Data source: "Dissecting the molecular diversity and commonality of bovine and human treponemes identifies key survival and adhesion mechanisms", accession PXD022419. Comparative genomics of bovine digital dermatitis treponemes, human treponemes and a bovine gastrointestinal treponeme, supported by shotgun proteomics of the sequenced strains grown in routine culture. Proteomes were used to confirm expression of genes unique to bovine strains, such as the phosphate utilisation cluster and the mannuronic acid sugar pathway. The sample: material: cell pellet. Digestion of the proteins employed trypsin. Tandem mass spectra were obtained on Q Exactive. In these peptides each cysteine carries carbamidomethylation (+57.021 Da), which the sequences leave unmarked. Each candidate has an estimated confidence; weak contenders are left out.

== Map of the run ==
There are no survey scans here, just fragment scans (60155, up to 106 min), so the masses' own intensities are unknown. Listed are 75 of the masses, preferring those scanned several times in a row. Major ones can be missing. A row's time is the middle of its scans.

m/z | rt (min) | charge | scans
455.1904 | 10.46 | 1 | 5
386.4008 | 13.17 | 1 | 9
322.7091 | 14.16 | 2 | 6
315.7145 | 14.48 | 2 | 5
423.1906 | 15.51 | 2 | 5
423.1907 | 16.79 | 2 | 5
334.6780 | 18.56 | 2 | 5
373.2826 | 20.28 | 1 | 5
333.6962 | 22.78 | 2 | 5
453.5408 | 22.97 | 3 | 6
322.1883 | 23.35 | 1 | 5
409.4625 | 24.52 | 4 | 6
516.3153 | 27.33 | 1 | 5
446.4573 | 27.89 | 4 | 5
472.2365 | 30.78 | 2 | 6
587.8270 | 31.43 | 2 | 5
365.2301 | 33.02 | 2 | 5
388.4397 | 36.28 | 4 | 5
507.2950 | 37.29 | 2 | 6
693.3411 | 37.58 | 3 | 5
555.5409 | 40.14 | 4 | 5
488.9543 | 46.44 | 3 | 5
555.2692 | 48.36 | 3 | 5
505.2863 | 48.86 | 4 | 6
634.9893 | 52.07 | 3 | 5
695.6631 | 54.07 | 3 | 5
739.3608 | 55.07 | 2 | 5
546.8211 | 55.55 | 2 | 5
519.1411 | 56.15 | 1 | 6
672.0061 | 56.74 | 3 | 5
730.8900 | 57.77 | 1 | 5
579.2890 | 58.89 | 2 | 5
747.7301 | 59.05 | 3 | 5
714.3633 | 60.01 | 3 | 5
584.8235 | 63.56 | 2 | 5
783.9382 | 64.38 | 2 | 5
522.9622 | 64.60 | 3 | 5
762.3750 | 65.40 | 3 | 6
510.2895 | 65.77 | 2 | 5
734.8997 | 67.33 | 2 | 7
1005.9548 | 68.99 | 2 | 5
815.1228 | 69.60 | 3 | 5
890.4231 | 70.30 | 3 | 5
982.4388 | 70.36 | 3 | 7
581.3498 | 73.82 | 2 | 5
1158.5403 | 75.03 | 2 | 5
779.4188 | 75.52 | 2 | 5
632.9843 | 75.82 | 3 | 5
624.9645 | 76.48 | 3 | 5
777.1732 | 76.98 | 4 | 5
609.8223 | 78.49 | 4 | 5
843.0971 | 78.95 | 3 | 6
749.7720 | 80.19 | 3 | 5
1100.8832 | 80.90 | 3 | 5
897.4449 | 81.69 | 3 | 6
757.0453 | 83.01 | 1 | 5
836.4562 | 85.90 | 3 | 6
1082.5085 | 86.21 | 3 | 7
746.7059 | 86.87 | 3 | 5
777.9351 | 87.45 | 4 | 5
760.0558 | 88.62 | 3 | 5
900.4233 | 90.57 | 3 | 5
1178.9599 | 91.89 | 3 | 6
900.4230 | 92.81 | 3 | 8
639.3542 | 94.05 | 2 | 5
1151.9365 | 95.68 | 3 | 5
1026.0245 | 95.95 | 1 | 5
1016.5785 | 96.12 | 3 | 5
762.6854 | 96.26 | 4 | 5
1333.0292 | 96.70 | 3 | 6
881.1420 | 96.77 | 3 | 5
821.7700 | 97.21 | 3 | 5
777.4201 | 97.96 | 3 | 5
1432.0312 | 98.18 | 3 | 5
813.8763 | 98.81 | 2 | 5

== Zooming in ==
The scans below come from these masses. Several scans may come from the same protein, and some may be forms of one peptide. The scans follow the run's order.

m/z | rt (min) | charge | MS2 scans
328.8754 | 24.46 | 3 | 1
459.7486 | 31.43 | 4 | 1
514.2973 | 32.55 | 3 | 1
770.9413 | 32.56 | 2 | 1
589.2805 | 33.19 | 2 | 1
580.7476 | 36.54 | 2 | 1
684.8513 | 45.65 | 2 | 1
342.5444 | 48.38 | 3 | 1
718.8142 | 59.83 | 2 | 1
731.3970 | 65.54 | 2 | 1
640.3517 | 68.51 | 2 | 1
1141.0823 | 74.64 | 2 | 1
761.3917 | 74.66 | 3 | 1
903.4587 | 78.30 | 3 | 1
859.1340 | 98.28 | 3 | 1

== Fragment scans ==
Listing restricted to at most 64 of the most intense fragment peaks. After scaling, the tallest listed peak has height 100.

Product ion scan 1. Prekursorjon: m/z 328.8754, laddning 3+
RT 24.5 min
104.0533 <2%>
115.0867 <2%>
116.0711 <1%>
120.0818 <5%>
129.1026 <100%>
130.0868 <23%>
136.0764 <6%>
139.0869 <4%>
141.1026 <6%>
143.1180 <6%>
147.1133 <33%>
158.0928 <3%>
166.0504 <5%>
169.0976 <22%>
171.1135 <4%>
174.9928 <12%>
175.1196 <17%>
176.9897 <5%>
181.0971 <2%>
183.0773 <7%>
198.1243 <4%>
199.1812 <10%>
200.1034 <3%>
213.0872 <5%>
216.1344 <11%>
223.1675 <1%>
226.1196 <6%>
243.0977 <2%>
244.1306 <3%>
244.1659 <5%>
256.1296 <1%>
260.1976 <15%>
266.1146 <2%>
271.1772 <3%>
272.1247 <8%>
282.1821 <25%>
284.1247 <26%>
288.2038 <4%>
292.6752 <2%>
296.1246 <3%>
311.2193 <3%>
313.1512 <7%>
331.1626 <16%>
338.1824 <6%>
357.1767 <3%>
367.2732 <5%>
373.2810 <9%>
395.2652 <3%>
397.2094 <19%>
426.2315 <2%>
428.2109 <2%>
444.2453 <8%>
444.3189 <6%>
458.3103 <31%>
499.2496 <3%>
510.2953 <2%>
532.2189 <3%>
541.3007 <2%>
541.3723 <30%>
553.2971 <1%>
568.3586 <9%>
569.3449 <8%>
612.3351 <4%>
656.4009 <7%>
Leading candidate: ISKDPALIK
Probability: 0.99
Source protein: Adenylate/guanylate cyclase domain-containing protein (FUT82_07215, A0AAE6IT20, Treponema phagedenis)
Annotation: 129.10 is y1-H2O, 147.11 is y1, 541.37 is y5, 284.12 is int. DPA, 282.18 is int. PAL, 130.09 is y1-NH3, 397.21 is int. DPAL, 331.16 is int. SKD, 260.20 is y2, 373.28 is y3, 444.25 is b4, 313.15 is int. SKD-H2O, 656.40 is y6, 444.32 is y4, 612.34 is b6, 395.27 is int. PALI, 426.23 is b4-H2O, 541.30 is b5

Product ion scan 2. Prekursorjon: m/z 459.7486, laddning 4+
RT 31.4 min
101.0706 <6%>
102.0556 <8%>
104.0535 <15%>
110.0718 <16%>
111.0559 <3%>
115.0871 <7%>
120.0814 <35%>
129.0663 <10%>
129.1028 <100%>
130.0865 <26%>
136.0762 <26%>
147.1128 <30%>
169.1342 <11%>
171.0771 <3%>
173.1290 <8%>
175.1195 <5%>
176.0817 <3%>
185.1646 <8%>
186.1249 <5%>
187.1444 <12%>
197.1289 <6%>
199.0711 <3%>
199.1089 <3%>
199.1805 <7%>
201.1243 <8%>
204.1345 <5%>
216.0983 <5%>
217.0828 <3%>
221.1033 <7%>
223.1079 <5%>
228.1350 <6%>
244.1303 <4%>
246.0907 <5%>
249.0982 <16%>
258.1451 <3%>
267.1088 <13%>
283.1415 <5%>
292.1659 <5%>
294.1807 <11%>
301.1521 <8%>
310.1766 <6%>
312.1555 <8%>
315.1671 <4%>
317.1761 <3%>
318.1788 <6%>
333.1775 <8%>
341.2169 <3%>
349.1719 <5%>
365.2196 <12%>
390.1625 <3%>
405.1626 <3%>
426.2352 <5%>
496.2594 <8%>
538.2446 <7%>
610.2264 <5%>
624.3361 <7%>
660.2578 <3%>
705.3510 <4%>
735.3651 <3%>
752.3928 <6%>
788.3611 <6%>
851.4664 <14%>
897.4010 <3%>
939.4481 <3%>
Leading candidate: no confident match

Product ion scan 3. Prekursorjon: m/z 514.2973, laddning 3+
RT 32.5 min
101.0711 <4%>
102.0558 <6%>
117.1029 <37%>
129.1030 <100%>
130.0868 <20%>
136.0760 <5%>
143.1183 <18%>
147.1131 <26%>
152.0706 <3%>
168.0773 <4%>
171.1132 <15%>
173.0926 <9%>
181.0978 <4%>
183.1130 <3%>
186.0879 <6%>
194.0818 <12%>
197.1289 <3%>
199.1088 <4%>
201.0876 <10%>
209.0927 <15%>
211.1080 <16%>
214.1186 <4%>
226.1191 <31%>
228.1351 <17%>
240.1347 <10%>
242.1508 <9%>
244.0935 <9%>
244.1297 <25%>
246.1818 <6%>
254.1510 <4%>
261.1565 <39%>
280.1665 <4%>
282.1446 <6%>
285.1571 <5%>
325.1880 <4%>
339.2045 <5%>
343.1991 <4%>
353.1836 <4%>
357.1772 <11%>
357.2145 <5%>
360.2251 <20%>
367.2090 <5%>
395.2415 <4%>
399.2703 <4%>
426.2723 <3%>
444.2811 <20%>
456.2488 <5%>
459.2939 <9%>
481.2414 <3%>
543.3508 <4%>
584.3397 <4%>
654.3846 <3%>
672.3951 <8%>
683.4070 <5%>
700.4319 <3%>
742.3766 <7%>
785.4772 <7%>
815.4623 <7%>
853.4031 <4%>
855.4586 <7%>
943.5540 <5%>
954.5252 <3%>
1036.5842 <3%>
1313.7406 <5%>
Leading candidate: VQGLAEKDQLVVNK
Probability: 0.99
Source protein: Adenylate/guanylate cyclase domain-containing protein (FUT82_07215, A0AAE6IT20, Treponema phagedenis)
Annotation: 129.10 is y1-H2O, 261.16 is y2, 147.11 is y1, 244.13 is y2-NH3, 130.09 is y1-NH3, 360.23 is y3, 228.14 is b2, 211.11 is b2-NH3, 357.18 is int. DQL, 459.29 is y4, 242.15 is int. GLA, 815.46 is y7, 102.06 is Imm-E, 285.16 is b3, 1313.74 is y12, 683.41 is y6-NH3, 943.55 is y8, 456.25 is int. DQLV, 101.07 is Imm-Q, 343.20 is y3-NH3, 700.43 is y6, 426.27 is int. LVVN
Further peaks fit a co-eluting peptide: DKIEVPTVK (2+), giving 246.18 is y2, 357.21 is b3, 444.28 is y4, 543.35 is y5, 672.40 is y6, 785.48 is y7

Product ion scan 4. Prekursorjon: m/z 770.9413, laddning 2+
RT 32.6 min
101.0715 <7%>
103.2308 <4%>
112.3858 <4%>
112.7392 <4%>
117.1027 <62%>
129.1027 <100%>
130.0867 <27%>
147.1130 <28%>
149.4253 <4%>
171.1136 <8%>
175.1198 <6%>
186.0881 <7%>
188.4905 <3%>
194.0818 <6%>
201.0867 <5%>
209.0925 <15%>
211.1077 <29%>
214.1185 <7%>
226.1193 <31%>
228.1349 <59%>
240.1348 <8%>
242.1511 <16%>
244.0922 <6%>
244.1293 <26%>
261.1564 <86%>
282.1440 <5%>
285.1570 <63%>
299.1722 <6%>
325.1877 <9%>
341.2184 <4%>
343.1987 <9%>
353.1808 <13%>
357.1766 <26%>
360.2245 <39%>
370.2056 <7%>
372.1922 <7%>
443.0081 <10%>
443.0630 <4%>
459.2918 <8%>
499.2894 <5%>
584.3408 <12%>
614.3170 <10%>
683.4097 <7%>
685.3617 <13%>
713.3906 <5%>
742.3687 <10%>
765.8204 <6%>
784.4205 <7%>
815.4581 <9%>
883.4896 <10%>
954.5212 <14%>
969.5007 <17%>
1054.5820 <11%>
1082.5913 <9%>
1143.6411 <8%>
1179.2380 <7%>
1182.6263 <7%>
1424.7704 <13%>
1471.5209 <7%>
The same neutral mass as scan 3, in a different charge state and at about the same time. Recurring here: scan 3's b2, b3, y1, y2, y3, y4 and y7.
Leading candidate: VQGLAEKDQLVVNK
Probability: 0.99
Source protein: Adenylate/guanylate cyclase domain-containing protein (FUT82_07215, A0AAE6IT20, Treponema phagedenis)
Annotation: 129.10 is y1-H2O, 261.16 is y2, 285.16 is b3, 228.13 is b2, 360.22 is y3, 211.11 is b2-NH3, 147.11 is y1, 130.09 is y1-NH3, 244.13 is y2-NH3, 357.18 is int. DQL, 969.50 is b9, 242.15 is int. QL, 1424.77 is y13-NH3, 1054.58 is y9-H2O, 1082.59 is b10, 815.46 is y7, 343.20 is y3-NH3, 171.11 is int. GL, 459.29 is y4, 1143.64 is y10, 683.41 is y6-NH3, 101.07 is Imm-Q, 186.09 is int. QG, 214.12 is int. VN, 299.17 is int. QGL, 244.09 is int. DQ, 201.09 is int. AE, 341.22 is int. QLV

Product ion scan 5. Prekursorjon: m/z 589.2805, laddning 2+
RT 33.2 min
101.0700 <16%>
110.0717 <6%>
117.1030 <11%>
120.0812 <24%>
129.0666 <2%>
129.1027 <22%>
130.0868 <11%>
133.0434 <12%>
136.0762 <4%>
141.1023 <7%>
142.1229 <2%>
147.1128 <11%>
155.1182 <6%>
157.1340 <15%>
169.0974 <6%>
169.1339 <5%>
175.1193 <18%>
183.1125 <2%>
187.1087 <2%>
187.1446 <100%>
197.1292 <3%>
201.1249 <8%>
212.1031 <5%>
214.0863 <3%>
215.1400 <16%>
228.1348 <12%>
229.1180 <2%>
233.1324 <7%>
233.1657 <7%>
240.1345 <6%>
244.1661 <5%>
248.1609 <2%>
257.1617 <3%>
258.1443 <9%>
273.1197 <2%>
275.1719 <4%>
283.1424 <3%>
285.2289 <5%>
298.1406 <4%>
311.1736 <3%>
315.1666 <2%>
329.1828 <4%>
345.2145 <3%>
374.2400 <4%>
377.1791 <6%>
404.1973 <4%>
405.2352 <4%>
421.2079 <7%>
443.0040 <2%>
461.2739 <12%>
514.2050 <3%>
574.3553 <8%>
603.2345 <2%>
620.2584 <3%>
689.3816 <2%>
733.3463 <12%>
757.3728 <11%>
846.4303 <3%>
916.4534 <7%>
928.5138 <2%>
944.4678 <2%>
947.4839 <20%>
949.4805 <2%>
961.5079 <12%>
Leading candidate: LFCPNAACPK
Probability: 0.90
Source protein: DNA ligase (ligA, A0A0B7GSA1, Treponema phagedenis)
Annotation: 120.08 is Imm-F, 129.10 is y1-H2O, 133.04 is Imm-C(cam), 757.37 is y7, 130.09 is y1-NH3, 147.11 is y1, 233.17 is a2, 244.17 is y2, 404.20 is y3

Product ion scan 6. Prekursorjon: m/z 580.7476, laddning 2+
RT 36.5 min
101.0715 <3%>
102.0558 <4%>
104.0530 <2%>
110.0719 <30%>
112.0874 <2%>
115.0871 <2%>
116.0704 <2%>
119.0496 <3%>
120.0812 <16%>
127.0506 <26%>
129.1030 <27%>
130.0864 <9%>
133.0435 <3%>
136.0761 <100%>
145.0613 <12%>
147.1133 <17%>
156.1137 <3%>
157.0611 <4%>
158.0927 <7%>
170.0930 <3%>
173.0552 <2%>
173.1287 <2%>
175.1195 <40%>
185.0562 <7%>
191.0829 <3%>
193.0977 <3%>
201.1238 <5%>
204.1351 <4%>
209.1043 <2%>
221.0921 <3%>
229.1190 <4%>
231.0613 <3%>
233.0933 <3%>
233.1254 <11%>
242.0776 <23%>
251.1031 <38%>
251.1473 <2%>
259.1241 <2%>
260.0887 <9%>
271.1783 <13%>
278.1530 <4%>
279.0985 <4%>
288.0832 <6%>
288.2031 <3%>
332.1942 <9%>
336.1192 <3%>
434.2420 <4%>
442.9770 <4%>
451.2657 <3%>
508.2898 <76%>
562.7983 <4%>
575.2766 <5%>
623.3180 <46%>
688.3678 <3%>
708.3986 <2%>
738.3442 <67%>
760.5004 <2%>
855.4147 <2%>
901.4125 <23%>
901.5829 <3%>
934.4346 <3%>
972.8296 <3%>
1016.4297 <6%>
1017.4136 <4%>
Leading candidate: GSDYDDGYLR
Probability: 0.99
Source protein: Uncharacterized protein (FUT82_08095, A0AAE6IU50, Treponema phagedenis)
Annotation: 136.08 is Imm-Y, 508.29 is y4, 738.34 is y6, 623.32 is y5, 175.12 is y1, 251.10 is int. DY-CO, 127.05 is b2-H2O, 242.08 is b3-H2O, 901.41 is y7, 271.18 is y2-NH3, 145.06 is b2, 260.09 is b3, 158.09 is y1-NH3, 288.08 is int. DDG, 1016.43 is y8, 279.10 is int. DY, 434.24 is y3-NH3, 288.20 is y2, 336.12 is int. DGY, 193.10 is int. GY-CO, 451.27 is y3, 231.06 is int. DD, 221.09 is int. GY, 112.09 is Imm-R-NH3, 173.06 is int. DG

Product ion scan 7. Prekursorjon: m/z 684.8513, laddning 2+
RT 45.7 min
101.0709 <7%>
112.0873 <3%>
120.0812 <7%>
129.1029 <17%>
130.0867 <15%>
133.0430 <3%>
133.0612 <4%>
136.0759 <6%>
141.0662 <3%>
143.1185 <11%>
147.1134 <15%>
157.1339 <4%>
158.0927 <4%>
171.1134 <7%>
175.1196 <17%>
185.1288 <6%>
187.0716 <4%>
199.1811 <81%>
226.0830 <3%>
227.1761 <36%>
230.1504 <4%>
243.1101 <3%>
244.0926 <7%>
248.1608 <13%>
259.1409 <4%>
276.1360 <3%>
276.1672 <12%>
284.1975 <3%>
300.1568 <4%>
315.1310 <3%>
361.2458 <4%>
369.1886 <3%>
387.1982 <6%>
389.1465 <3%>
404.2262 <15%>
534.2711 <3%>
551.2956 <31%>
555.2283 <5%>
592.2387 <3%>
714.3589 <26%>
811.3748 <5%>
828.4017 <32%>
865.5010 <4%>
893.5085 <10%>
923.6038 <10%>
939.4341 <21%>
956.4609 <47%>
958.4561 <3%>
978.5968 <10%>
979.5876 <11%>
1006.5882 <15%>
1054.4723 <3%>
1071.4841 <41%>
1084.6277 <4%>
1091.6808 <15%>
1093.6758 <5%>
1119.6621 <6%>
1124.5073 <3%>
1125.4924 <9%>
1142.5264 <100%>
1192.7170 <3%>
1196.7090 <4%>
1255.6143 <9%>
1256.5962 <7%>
Leading candidate: ILADQNYFQTR
Probability: 0.99
Source protein: Adenylate/guanylate cyclase domain-containing protein (FUT82_07215, A0AAE6IT20, Treponema phagedenis)
Annotation: 1142.53 is y9, 199.18 is a2, 956.46 is y7, 1071.48 is y8, 227.18 is b2, 828.40 is y6, 551.30 is y4, 714.36 is y5, 939.43 is y7-NH3, 175.12 is y1, 404.23 is y3, 276.17 is y2, 1125.49 is y9-NH3, 1255.61 is y10, 244.09 is int. DQ, 120.08 is Imm-F, 101.07 is Imm-Q, 136.08 is Imm-Y, 185.13 is int. LA, 387.20 is y3-NH3, 811.37 is y6-NH3, 158.09 is y1-NH3, 300.16 is int. LAD, 157.13 is int. LA-CO, 259.14 is y2-NH3, 187.07 is int. AD, 1124.51 is y9-H2O, 112.09 is Imm-R-NH3, 534.27 is y4-NH3, 243.11 is int. QN, 315.13 is int. ADQ, 276.14 is int. FQ
Further peaks fit a co-eluting peptide: GLLCPRPVILTK (2+), giving 147.11 is y1, 171.11 is b2, 248.16 is y2, 284.20 is b3, 361.25 is y3, 893.51 is b8, 923.60 is y8, 1006.59 is b9

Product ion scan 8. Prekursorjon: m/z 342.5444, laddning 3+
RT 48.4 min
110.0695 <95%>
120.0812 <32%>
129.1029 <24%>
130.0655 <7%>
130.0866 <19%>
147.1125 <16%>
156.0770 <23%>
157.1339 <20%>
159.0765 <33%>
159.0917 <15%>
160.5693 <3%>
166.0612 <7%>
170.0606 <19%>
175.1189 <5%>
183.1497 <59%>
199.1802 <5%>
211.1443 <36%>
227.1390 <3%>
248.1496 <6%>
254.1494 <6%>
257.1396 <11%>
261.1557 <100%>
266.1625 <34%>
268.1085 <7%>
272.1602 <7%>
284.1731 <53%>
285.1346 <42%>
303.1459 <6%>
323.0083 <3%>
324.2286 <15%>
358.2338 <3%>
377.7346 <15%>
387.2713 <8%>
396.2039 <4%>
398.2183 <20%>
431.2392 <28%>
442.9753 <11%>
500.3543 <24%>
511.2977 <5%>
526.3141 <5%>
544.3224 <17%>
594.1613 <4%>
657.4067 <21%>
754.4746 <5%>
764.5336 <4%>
Leading candidate: SALPLLFHK
Probability: 0.99
Source protein: Uncharacterized protein (FUT82_08095, A0AAE6IU50, Treponema phagedenis)
Annotation: 110.07 is Imm-H, 284.17 is y2, 266.16 is y2-H2O, 159.08 is b2, 120.08 is Imm-F, 431.24 is y3, 129.10 is y1-H2O, 657.41 is y5, 398.22 is int. LFH, 130.09 is y1-NH3, 544.32 is y4, 147.11 is y1, 324.23 is int. LPL, 377.73 is y6 2+, 272.16 is b3, 254.15 is b3-H2O, 526.31 is y4-H2O

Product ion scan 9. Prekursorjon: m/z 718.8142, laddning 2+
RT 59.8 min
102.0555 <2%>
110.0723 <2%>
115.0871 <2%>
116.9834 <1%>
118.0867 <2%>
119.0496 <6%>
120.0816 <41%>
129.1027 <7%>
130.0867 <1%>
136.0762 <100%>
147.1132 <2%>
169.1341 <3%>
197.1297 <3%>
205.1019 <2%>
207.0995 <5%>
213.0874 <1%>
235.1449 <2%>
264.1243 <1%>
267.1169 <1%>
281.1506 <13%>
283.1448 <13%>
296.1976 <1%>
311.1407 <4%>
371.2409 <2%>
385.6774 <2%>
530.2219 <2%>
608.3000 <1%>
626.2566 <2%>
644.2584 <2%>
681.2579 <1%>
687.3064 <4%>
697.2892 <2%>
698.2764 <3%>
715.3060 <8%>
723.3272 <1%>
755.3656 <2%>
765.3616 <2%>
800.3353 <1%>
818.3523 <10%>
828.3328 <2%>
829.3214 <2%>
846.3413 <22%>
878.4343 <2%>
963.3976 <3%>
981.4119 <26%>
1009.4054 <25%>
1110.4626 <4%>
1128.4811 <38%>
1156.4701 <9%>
Leading candidate: EEDRNAMYFYV
Probability: 0.99
Source protein: Adenylate/guanylate cyclase domain-containing protein (FUT82_07215, A0AAE6IT20, Treponema phagedenis)
Annotation: 136.08 is Imm-Y, 120.08 is Imm-F, 1128.48 is a9, 981.41 is a8, 1009.41 is b8, 846.34 is b7, 281.15 is y2, 283.14 is int. YF-CO, 818.35 is a7, 1156.47 is b9, 715.31 is b6, 687.31 is a6, 311.14 is int. YF, 698.28 is b6-NH3, 530.22 is b4, 644.26 is b5, 829.32 is b7-NH3, 828.33 is b7-H2O, 102.06 is a1, 118.09 is y1, 626.26 is b5-H2O, 697.29 is b6-H2O

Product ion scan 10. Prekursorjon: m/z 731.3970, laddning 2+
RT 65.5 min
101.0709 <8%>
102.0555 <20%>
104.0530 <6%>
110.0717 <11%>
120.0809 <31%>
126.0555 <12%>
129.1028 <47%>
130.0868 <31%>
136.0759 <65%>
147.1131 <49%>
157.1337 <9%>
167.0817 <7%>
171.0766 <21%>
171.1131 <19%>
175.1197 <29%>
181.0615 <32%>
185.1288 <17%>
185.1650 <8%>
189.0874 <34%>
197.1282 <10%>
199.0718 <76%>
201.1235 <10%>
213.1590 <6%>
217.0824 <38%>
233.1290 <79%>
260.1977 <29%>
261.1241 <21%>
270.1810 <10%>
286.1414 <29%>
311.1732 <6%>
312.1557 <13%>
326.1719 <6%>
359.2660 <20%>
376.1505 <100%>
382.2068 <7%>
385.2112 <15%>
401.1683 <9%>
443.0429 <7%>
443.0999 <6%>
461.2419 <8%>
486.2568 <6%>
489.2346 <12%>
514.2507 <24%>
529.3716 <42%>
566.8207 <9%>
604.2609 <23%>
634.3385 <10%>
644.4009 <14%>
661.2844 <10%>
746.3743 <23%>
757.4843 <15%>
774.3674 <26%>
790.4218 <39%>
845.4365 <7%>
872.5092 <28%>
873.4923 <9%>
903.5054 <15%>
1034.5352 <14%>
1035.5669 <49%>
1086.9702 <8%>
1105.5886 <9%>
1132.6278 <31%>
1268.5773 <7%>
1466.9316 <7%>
Leading candidate: ESLPYDIDGLVIK
Probability: 0.99
Source protein: DNA ligase (ligA, A0A0B7GSA1, Treponema phagedenis)
Annotation: 376.15 is int. PYD, 233.13 is int. PY-CO, 199.07 is b2-H2O, 136.08 is Imm-Y, 147.11 is y1, 1035.57 is y9, 129.10 is y1-H2O, 529.37 is y5, 217.08 is b2, 189.09 is a2, 130.09 is y1-NH3, 1132.63 is y10, 286.14 is int. IDG, 260.20 is y2, 872.51 is y8, 604.26 is int. PYDID, 261.12 is int. PY, 359.27 is y3, 102.06 is a1, 171.11 is int. GL, 385.21 is int. DGLV, 757.48 is y7, 644.40 is y6, 312.16 is b3-H2O, 489.23 is int. LPYD, 661.28 is int. PYDIDG, 201.12 is int. SL, 270.18 is int. GLV, 401.17 is int. DIDG, 566.82 is y10 2+, 461.24 is int. SLPY, 185.17 is int. LV-CO, 213.16 is int. LV

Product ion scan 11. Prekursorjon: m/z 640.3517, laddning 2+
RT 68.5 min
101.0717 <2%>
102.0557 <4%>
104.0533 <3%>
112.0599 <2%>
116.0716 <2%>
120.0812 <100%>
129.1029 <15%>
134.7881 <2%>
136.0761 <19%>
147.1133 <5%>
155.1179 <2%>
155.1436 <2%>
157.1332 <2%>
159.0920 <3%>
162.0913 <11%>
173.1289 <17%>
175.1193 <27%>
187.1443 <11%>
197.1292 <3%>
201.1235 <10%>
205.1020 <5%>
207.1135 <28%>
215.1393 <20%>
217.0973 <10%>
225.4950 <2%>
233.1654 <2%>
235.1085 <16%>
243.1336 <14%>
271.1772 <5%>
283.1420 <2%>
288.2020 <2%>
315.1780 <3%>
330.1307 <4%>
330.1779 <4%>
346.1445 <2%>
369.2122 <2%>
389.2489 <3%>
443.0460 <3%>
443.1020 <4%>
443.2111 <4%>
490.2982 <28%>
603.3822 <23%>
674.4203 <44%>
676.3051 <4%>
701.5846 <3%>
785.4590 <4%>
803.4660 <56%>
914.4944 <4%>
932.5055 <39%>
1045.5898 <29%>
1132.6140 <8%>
Leading candidate: FSLEEAITTLR
Probability: 0.99
Source protein: DNA ligase (ligA, A0A0B7GSA1, Treponema phagedenis)
Annotation: 120.08 is Imm-F, 803.47 is y7, 674.42 is y6, 932.51 is y8, 1045.59 is y9, 207.11 is a2, 490.30 is y4, 175.12 is y1, 603.38 is y5, 215.14 is int. IT, 173.13 is int. SL-CO, 235.11 is b2, 243.13 is int. LE, 187.14 is int. IT-CO, 217.10 is b2-H2O, 201.12 is int. SL, 1132.61 is y10, 271.18 is y2-NH3, 330.18 is b3-H2O, 914.49 is y8-H2O, 330.13 is int. EEA, 785.46 is y7-H2O, 102.06 is Imm-E, 443.21 is int. LEEA, 389.25 is y3, 197.13 is int. IT-H2O, 288.20 is y2

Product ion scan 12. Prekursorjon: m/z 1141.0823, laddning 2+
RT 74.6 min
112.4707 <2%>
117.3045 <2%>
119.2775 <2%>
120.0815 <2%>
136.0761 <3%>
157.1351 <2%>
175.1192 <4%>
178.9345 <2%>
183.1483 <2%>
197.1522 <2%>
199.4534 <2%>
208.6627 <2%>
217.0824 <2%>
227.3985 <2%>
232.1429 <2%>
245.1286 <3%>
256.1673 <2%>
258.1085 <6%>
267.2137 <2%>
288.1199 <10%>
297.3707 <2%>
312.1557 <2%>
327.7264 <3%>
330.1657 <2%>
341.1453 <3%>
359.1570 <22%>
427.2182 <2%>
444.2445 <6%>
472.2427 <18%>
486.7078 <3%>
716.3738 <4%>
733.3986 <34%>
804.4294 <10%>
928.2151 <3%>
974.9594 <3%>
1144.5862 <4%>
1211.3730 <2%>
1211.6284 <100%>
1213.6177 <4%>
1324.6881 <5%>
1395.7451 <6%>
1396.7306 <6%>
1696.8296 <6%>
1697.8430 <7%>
Leading candidate: ITDAAIGEDALPFYAPIGFSGR
Probability: 0.90
Source protein: Uncharacterized protein (FUT82_08095, A0AAE6IU50, Treponema phagedenis)
Annotation: 1211.63 is y11, 733.40 is y7, 359.16 is int. TDAA, 472.24 is b5, 288.12 is int. TDA, 804.43 is y8, 1697.84 is y16 M+1, 1395.75 is y13, 1696.83 is y16, 258.11 is int. DAA, 444.24 is a5, 1324.69 is y12, 716.37 is y7-NH3, 175.12 is y1, 245.13 is int. PF, 136.08 is Imm-Y, 330.17 is b3, 120.08 is Imm-F, 312.16 is b3-H2O, 232.14 is y2, 256.17 is int. AAI, 217.08 is int. TD

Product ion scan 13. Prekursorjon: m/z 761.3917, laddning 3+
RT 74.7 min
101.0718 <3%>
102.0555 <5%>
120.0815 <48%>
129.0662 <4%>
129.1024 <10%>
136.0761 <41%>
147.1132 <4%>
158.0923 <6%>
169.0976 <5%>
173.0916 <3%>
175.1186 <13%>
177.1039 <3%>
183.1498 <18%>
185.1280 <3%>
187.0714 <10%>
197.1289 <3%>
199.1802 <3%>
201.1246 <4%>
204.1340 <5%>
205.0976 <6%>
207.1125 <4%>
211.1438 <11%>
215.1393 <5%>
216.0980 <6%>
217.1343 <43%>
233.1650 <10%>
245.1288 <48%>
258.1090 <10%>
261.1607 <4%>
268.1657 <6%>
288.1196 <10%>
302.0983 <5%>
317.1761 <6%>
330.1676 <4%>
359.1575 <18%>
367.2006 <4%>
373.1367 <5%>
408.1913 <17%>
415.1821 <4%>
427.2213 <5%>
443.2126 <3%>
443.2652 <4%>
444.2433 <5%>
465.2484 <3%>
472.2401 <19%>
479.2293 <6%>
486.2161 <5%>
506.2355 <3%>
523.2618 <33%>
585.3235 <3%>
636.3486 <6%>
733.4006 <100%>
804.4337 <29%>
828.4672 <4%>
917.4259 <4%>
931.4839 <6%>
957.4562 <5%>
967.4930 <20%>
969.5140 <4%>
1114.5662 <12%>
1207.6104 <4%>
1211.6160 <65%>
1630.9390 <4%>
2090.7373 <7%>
Leading candidate: ITDAAIGEDALPFYAPIGFSGR at M+1
Probability: 0.99
Source protein: Uncharacterized protein (FUT82_08095, A0AAE6IU50, Treponema phagedenis)
Annotation: 733.40 is y7, 1211.62 is y11, 245.13 is int. PF, 120.08 is Imm-F, 217.13 is int. PF-CO, 136.08 is Imm-Y, 523.26 is y5, 804.43 is y8, 967.49 is y9, 472.24 is b5, 359.16 is int. TDAA, 183.15 is int. LP-CO, 408.19 is int. PFY, 175.12 is y1, 1114.57 is y10, 211.14 is int. LP, 288.12 is int. TDA, 258.11 is int. DAA, 187.07 is int. DA, 636.35 is y6, 479.23 is int. PFYA, 268.17 is int. PIG, 205.10 is int. GF, 158.09 is y1-NH3, 215.14 is b2, 302.10 is int. GED, 102.06 is Imm-E, 373.14 is int. GEDA, 444.24 is a5, 957.46 is b10, 169.10 is int. AP, 415.18 is int. IGED, 367.20 is y7 2+, 330.17 is b3, 197.13 is b2-H2O, 185.13 is int. AI, 506.24 is y5-NH3, 177.10 is int. GF-CO, 585.32 is b6

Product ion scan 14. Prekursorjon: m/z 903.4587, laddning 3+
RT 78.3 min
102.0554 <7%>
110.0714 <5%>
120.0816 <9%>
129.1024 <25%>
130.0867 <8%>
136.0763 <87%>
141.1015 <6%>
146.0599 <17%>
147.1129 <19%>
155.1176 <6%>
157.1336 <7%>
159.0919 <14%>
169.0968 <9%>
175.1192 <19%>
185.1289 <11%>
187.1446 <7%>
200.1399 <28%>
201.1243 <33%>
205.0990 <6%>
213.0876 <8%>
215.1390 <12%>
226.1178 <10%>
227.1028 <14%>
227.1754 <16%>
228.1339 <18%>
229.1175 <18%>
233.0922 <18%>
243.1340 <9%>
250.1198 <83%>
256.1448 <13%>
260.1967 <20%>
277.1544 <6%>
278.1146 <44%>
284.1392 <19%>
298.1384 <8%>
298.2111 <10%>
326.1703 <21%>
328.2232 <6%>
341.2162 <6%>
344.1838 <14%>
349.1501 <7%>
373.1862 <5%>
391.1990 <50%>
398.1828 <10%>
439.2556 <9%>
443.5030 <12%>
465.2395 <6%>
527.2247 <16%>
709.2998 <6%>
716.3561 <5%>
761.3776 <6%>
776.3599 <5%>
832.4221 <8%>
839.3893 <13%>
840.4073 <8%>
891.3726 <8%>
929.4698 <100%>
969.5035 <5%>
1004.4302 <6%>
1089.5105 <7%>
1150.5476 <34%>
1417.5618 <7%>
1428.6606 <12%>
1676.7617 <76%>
Leading candidate: not identified

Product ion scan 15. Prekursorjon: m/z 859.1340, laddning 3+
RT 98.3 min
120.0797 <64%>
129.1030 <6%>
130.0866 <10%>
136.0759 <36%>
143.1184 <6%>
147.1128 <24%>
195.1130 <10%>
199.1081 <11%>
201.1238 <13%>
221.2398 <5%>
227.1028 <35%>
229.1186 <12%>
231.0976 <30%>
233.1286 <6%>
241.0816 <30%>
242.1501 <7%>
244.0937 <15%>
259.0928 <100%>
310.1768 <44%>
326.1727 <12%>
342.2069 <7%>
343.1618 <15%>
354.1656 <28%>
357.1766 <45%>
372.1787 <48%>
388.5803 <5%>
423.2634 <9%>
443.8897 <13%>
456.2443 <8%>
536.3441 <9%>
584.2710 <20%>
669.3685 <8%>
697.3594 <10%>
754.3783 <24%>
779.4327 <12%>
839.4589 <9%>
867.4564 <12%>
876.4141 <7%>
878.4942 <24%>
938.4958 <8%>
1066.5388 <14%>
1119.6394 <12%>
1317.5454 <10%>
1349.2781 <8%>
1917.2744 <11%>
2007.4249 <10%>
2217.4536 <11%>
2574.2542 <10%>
Leading candidate: EELFPPYPELGLAGALVQDLIYK
Probability: 0.90
Source protein: Adenylate/guanylate cyclase domain-containing protein (FUT82_07215, A0AAE6IT20, Treponema phagedenis)
Annotation: 259.09 is b2, 120.08 is Imm-F, 372.18 is b3, 357.18 is int. QDL, 310.18 is y2, 136.08 is Imm-Y, 227.10 is int. PE, 231.10 is a2, 241.08 is b2-H2O, 354.17 is b3-H2O, 147.11 is y1, 878.49 is y7, 584.27 is int. PPYPE, 244.09 is int. QD, 343.16 is int. VQD, 201.12 is int. DL-CO, 1119.64 is y10, 779.43 is y6, 229.12 is int. DL, 199.11 is int. PE-CO, 195.11 is int. PP, 130.09 is y1-NH3, 697.36 is int. PPYPEL, 536.34 is y4, 423.26 is y3, 456.24 is int. LVQD, 876.41 is b7, 242.15 is int. GLA, 129.10 is y1-H2O

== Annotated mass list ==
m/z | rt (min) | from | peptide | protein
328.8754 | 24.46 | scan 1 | ISKDPALIK | Adenylate/guanylate cyclase domain-containing protein (A0AAE6IT20)
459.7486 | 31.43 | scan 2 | no label | -
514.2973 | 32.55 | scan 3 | VQGLAEKDQLVVNK | Adenylate/guanylate cyclase domain-containing protein (A0AAE6IT20)
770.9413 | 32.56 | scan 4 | VQGLAEKDQLVVNK | Adenylate/guanylate cyclase domain-containing protein (A0AAE6IT20)
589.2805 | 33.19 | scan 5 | LFCPNAACPK | ligA
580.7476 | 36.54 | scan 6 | GSDYDDGYLR | Uncharacterized protein (A0AAE6IU50)
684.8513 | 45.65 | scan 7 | ILADQNYFQTR | Adenylate/guanylate cyclase domain-containing protein (A0AAE6IT20)
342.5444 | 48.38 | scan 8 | SALPLLFHK | Uncharacterized protein (A0AAE6IU50)
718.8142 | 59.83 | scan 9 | EEDRNAMYFYV | Adenylate/guanylate cyclase domain-containing protein (A0AAE6IT20)
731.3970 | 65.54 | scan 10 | ESLPYDIDGLVIK | ligA
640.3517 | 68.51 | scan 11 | FSLEEAITTLR | ligA
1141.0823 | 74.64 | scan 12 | ITDAAIGEDALPFYAPIGFSGR | Uncharacterized protein (A0AAE6IU50)
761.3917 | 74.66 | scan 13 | ITDAAIGEDALPFYAPIGFSGR at M+1 | Uncharacterized protein (A0AAE6IU50)
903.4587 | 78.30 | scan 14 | no label | -
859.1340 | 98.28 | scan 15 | EELFPPYPELGLAGALVQDLIYK | Adenylate/guanylate cyclase domain-containing protein (A0AAE6IT20)

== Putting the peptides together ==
- Scans 1, 3, 4, 7, 9 and 15: 5 peptides of Adenylate/guanylate cyclase domain-containing protein (FUT82_07215, A0AAE6IT20, Treponema phagedenis). These scans cover residues 131-153, 179-212 and 222-232 of its 232 residues.
- Scans 5, 10 and 11: 3 peptides of DNA ligase (ligA, A0A0B7GSA1, Treponema phagedenis). These scans cover residues 262-274, 296-306 and 400-409 of its 648 residues.
- Scans 6, 8, 12 and 13: 3 peptides of Uncharacterized protein (FUT82_08095, A0AAE6IU50, Treponema phagedenis). These scans cover residues 121-152 and 303-311 of its 325 residues.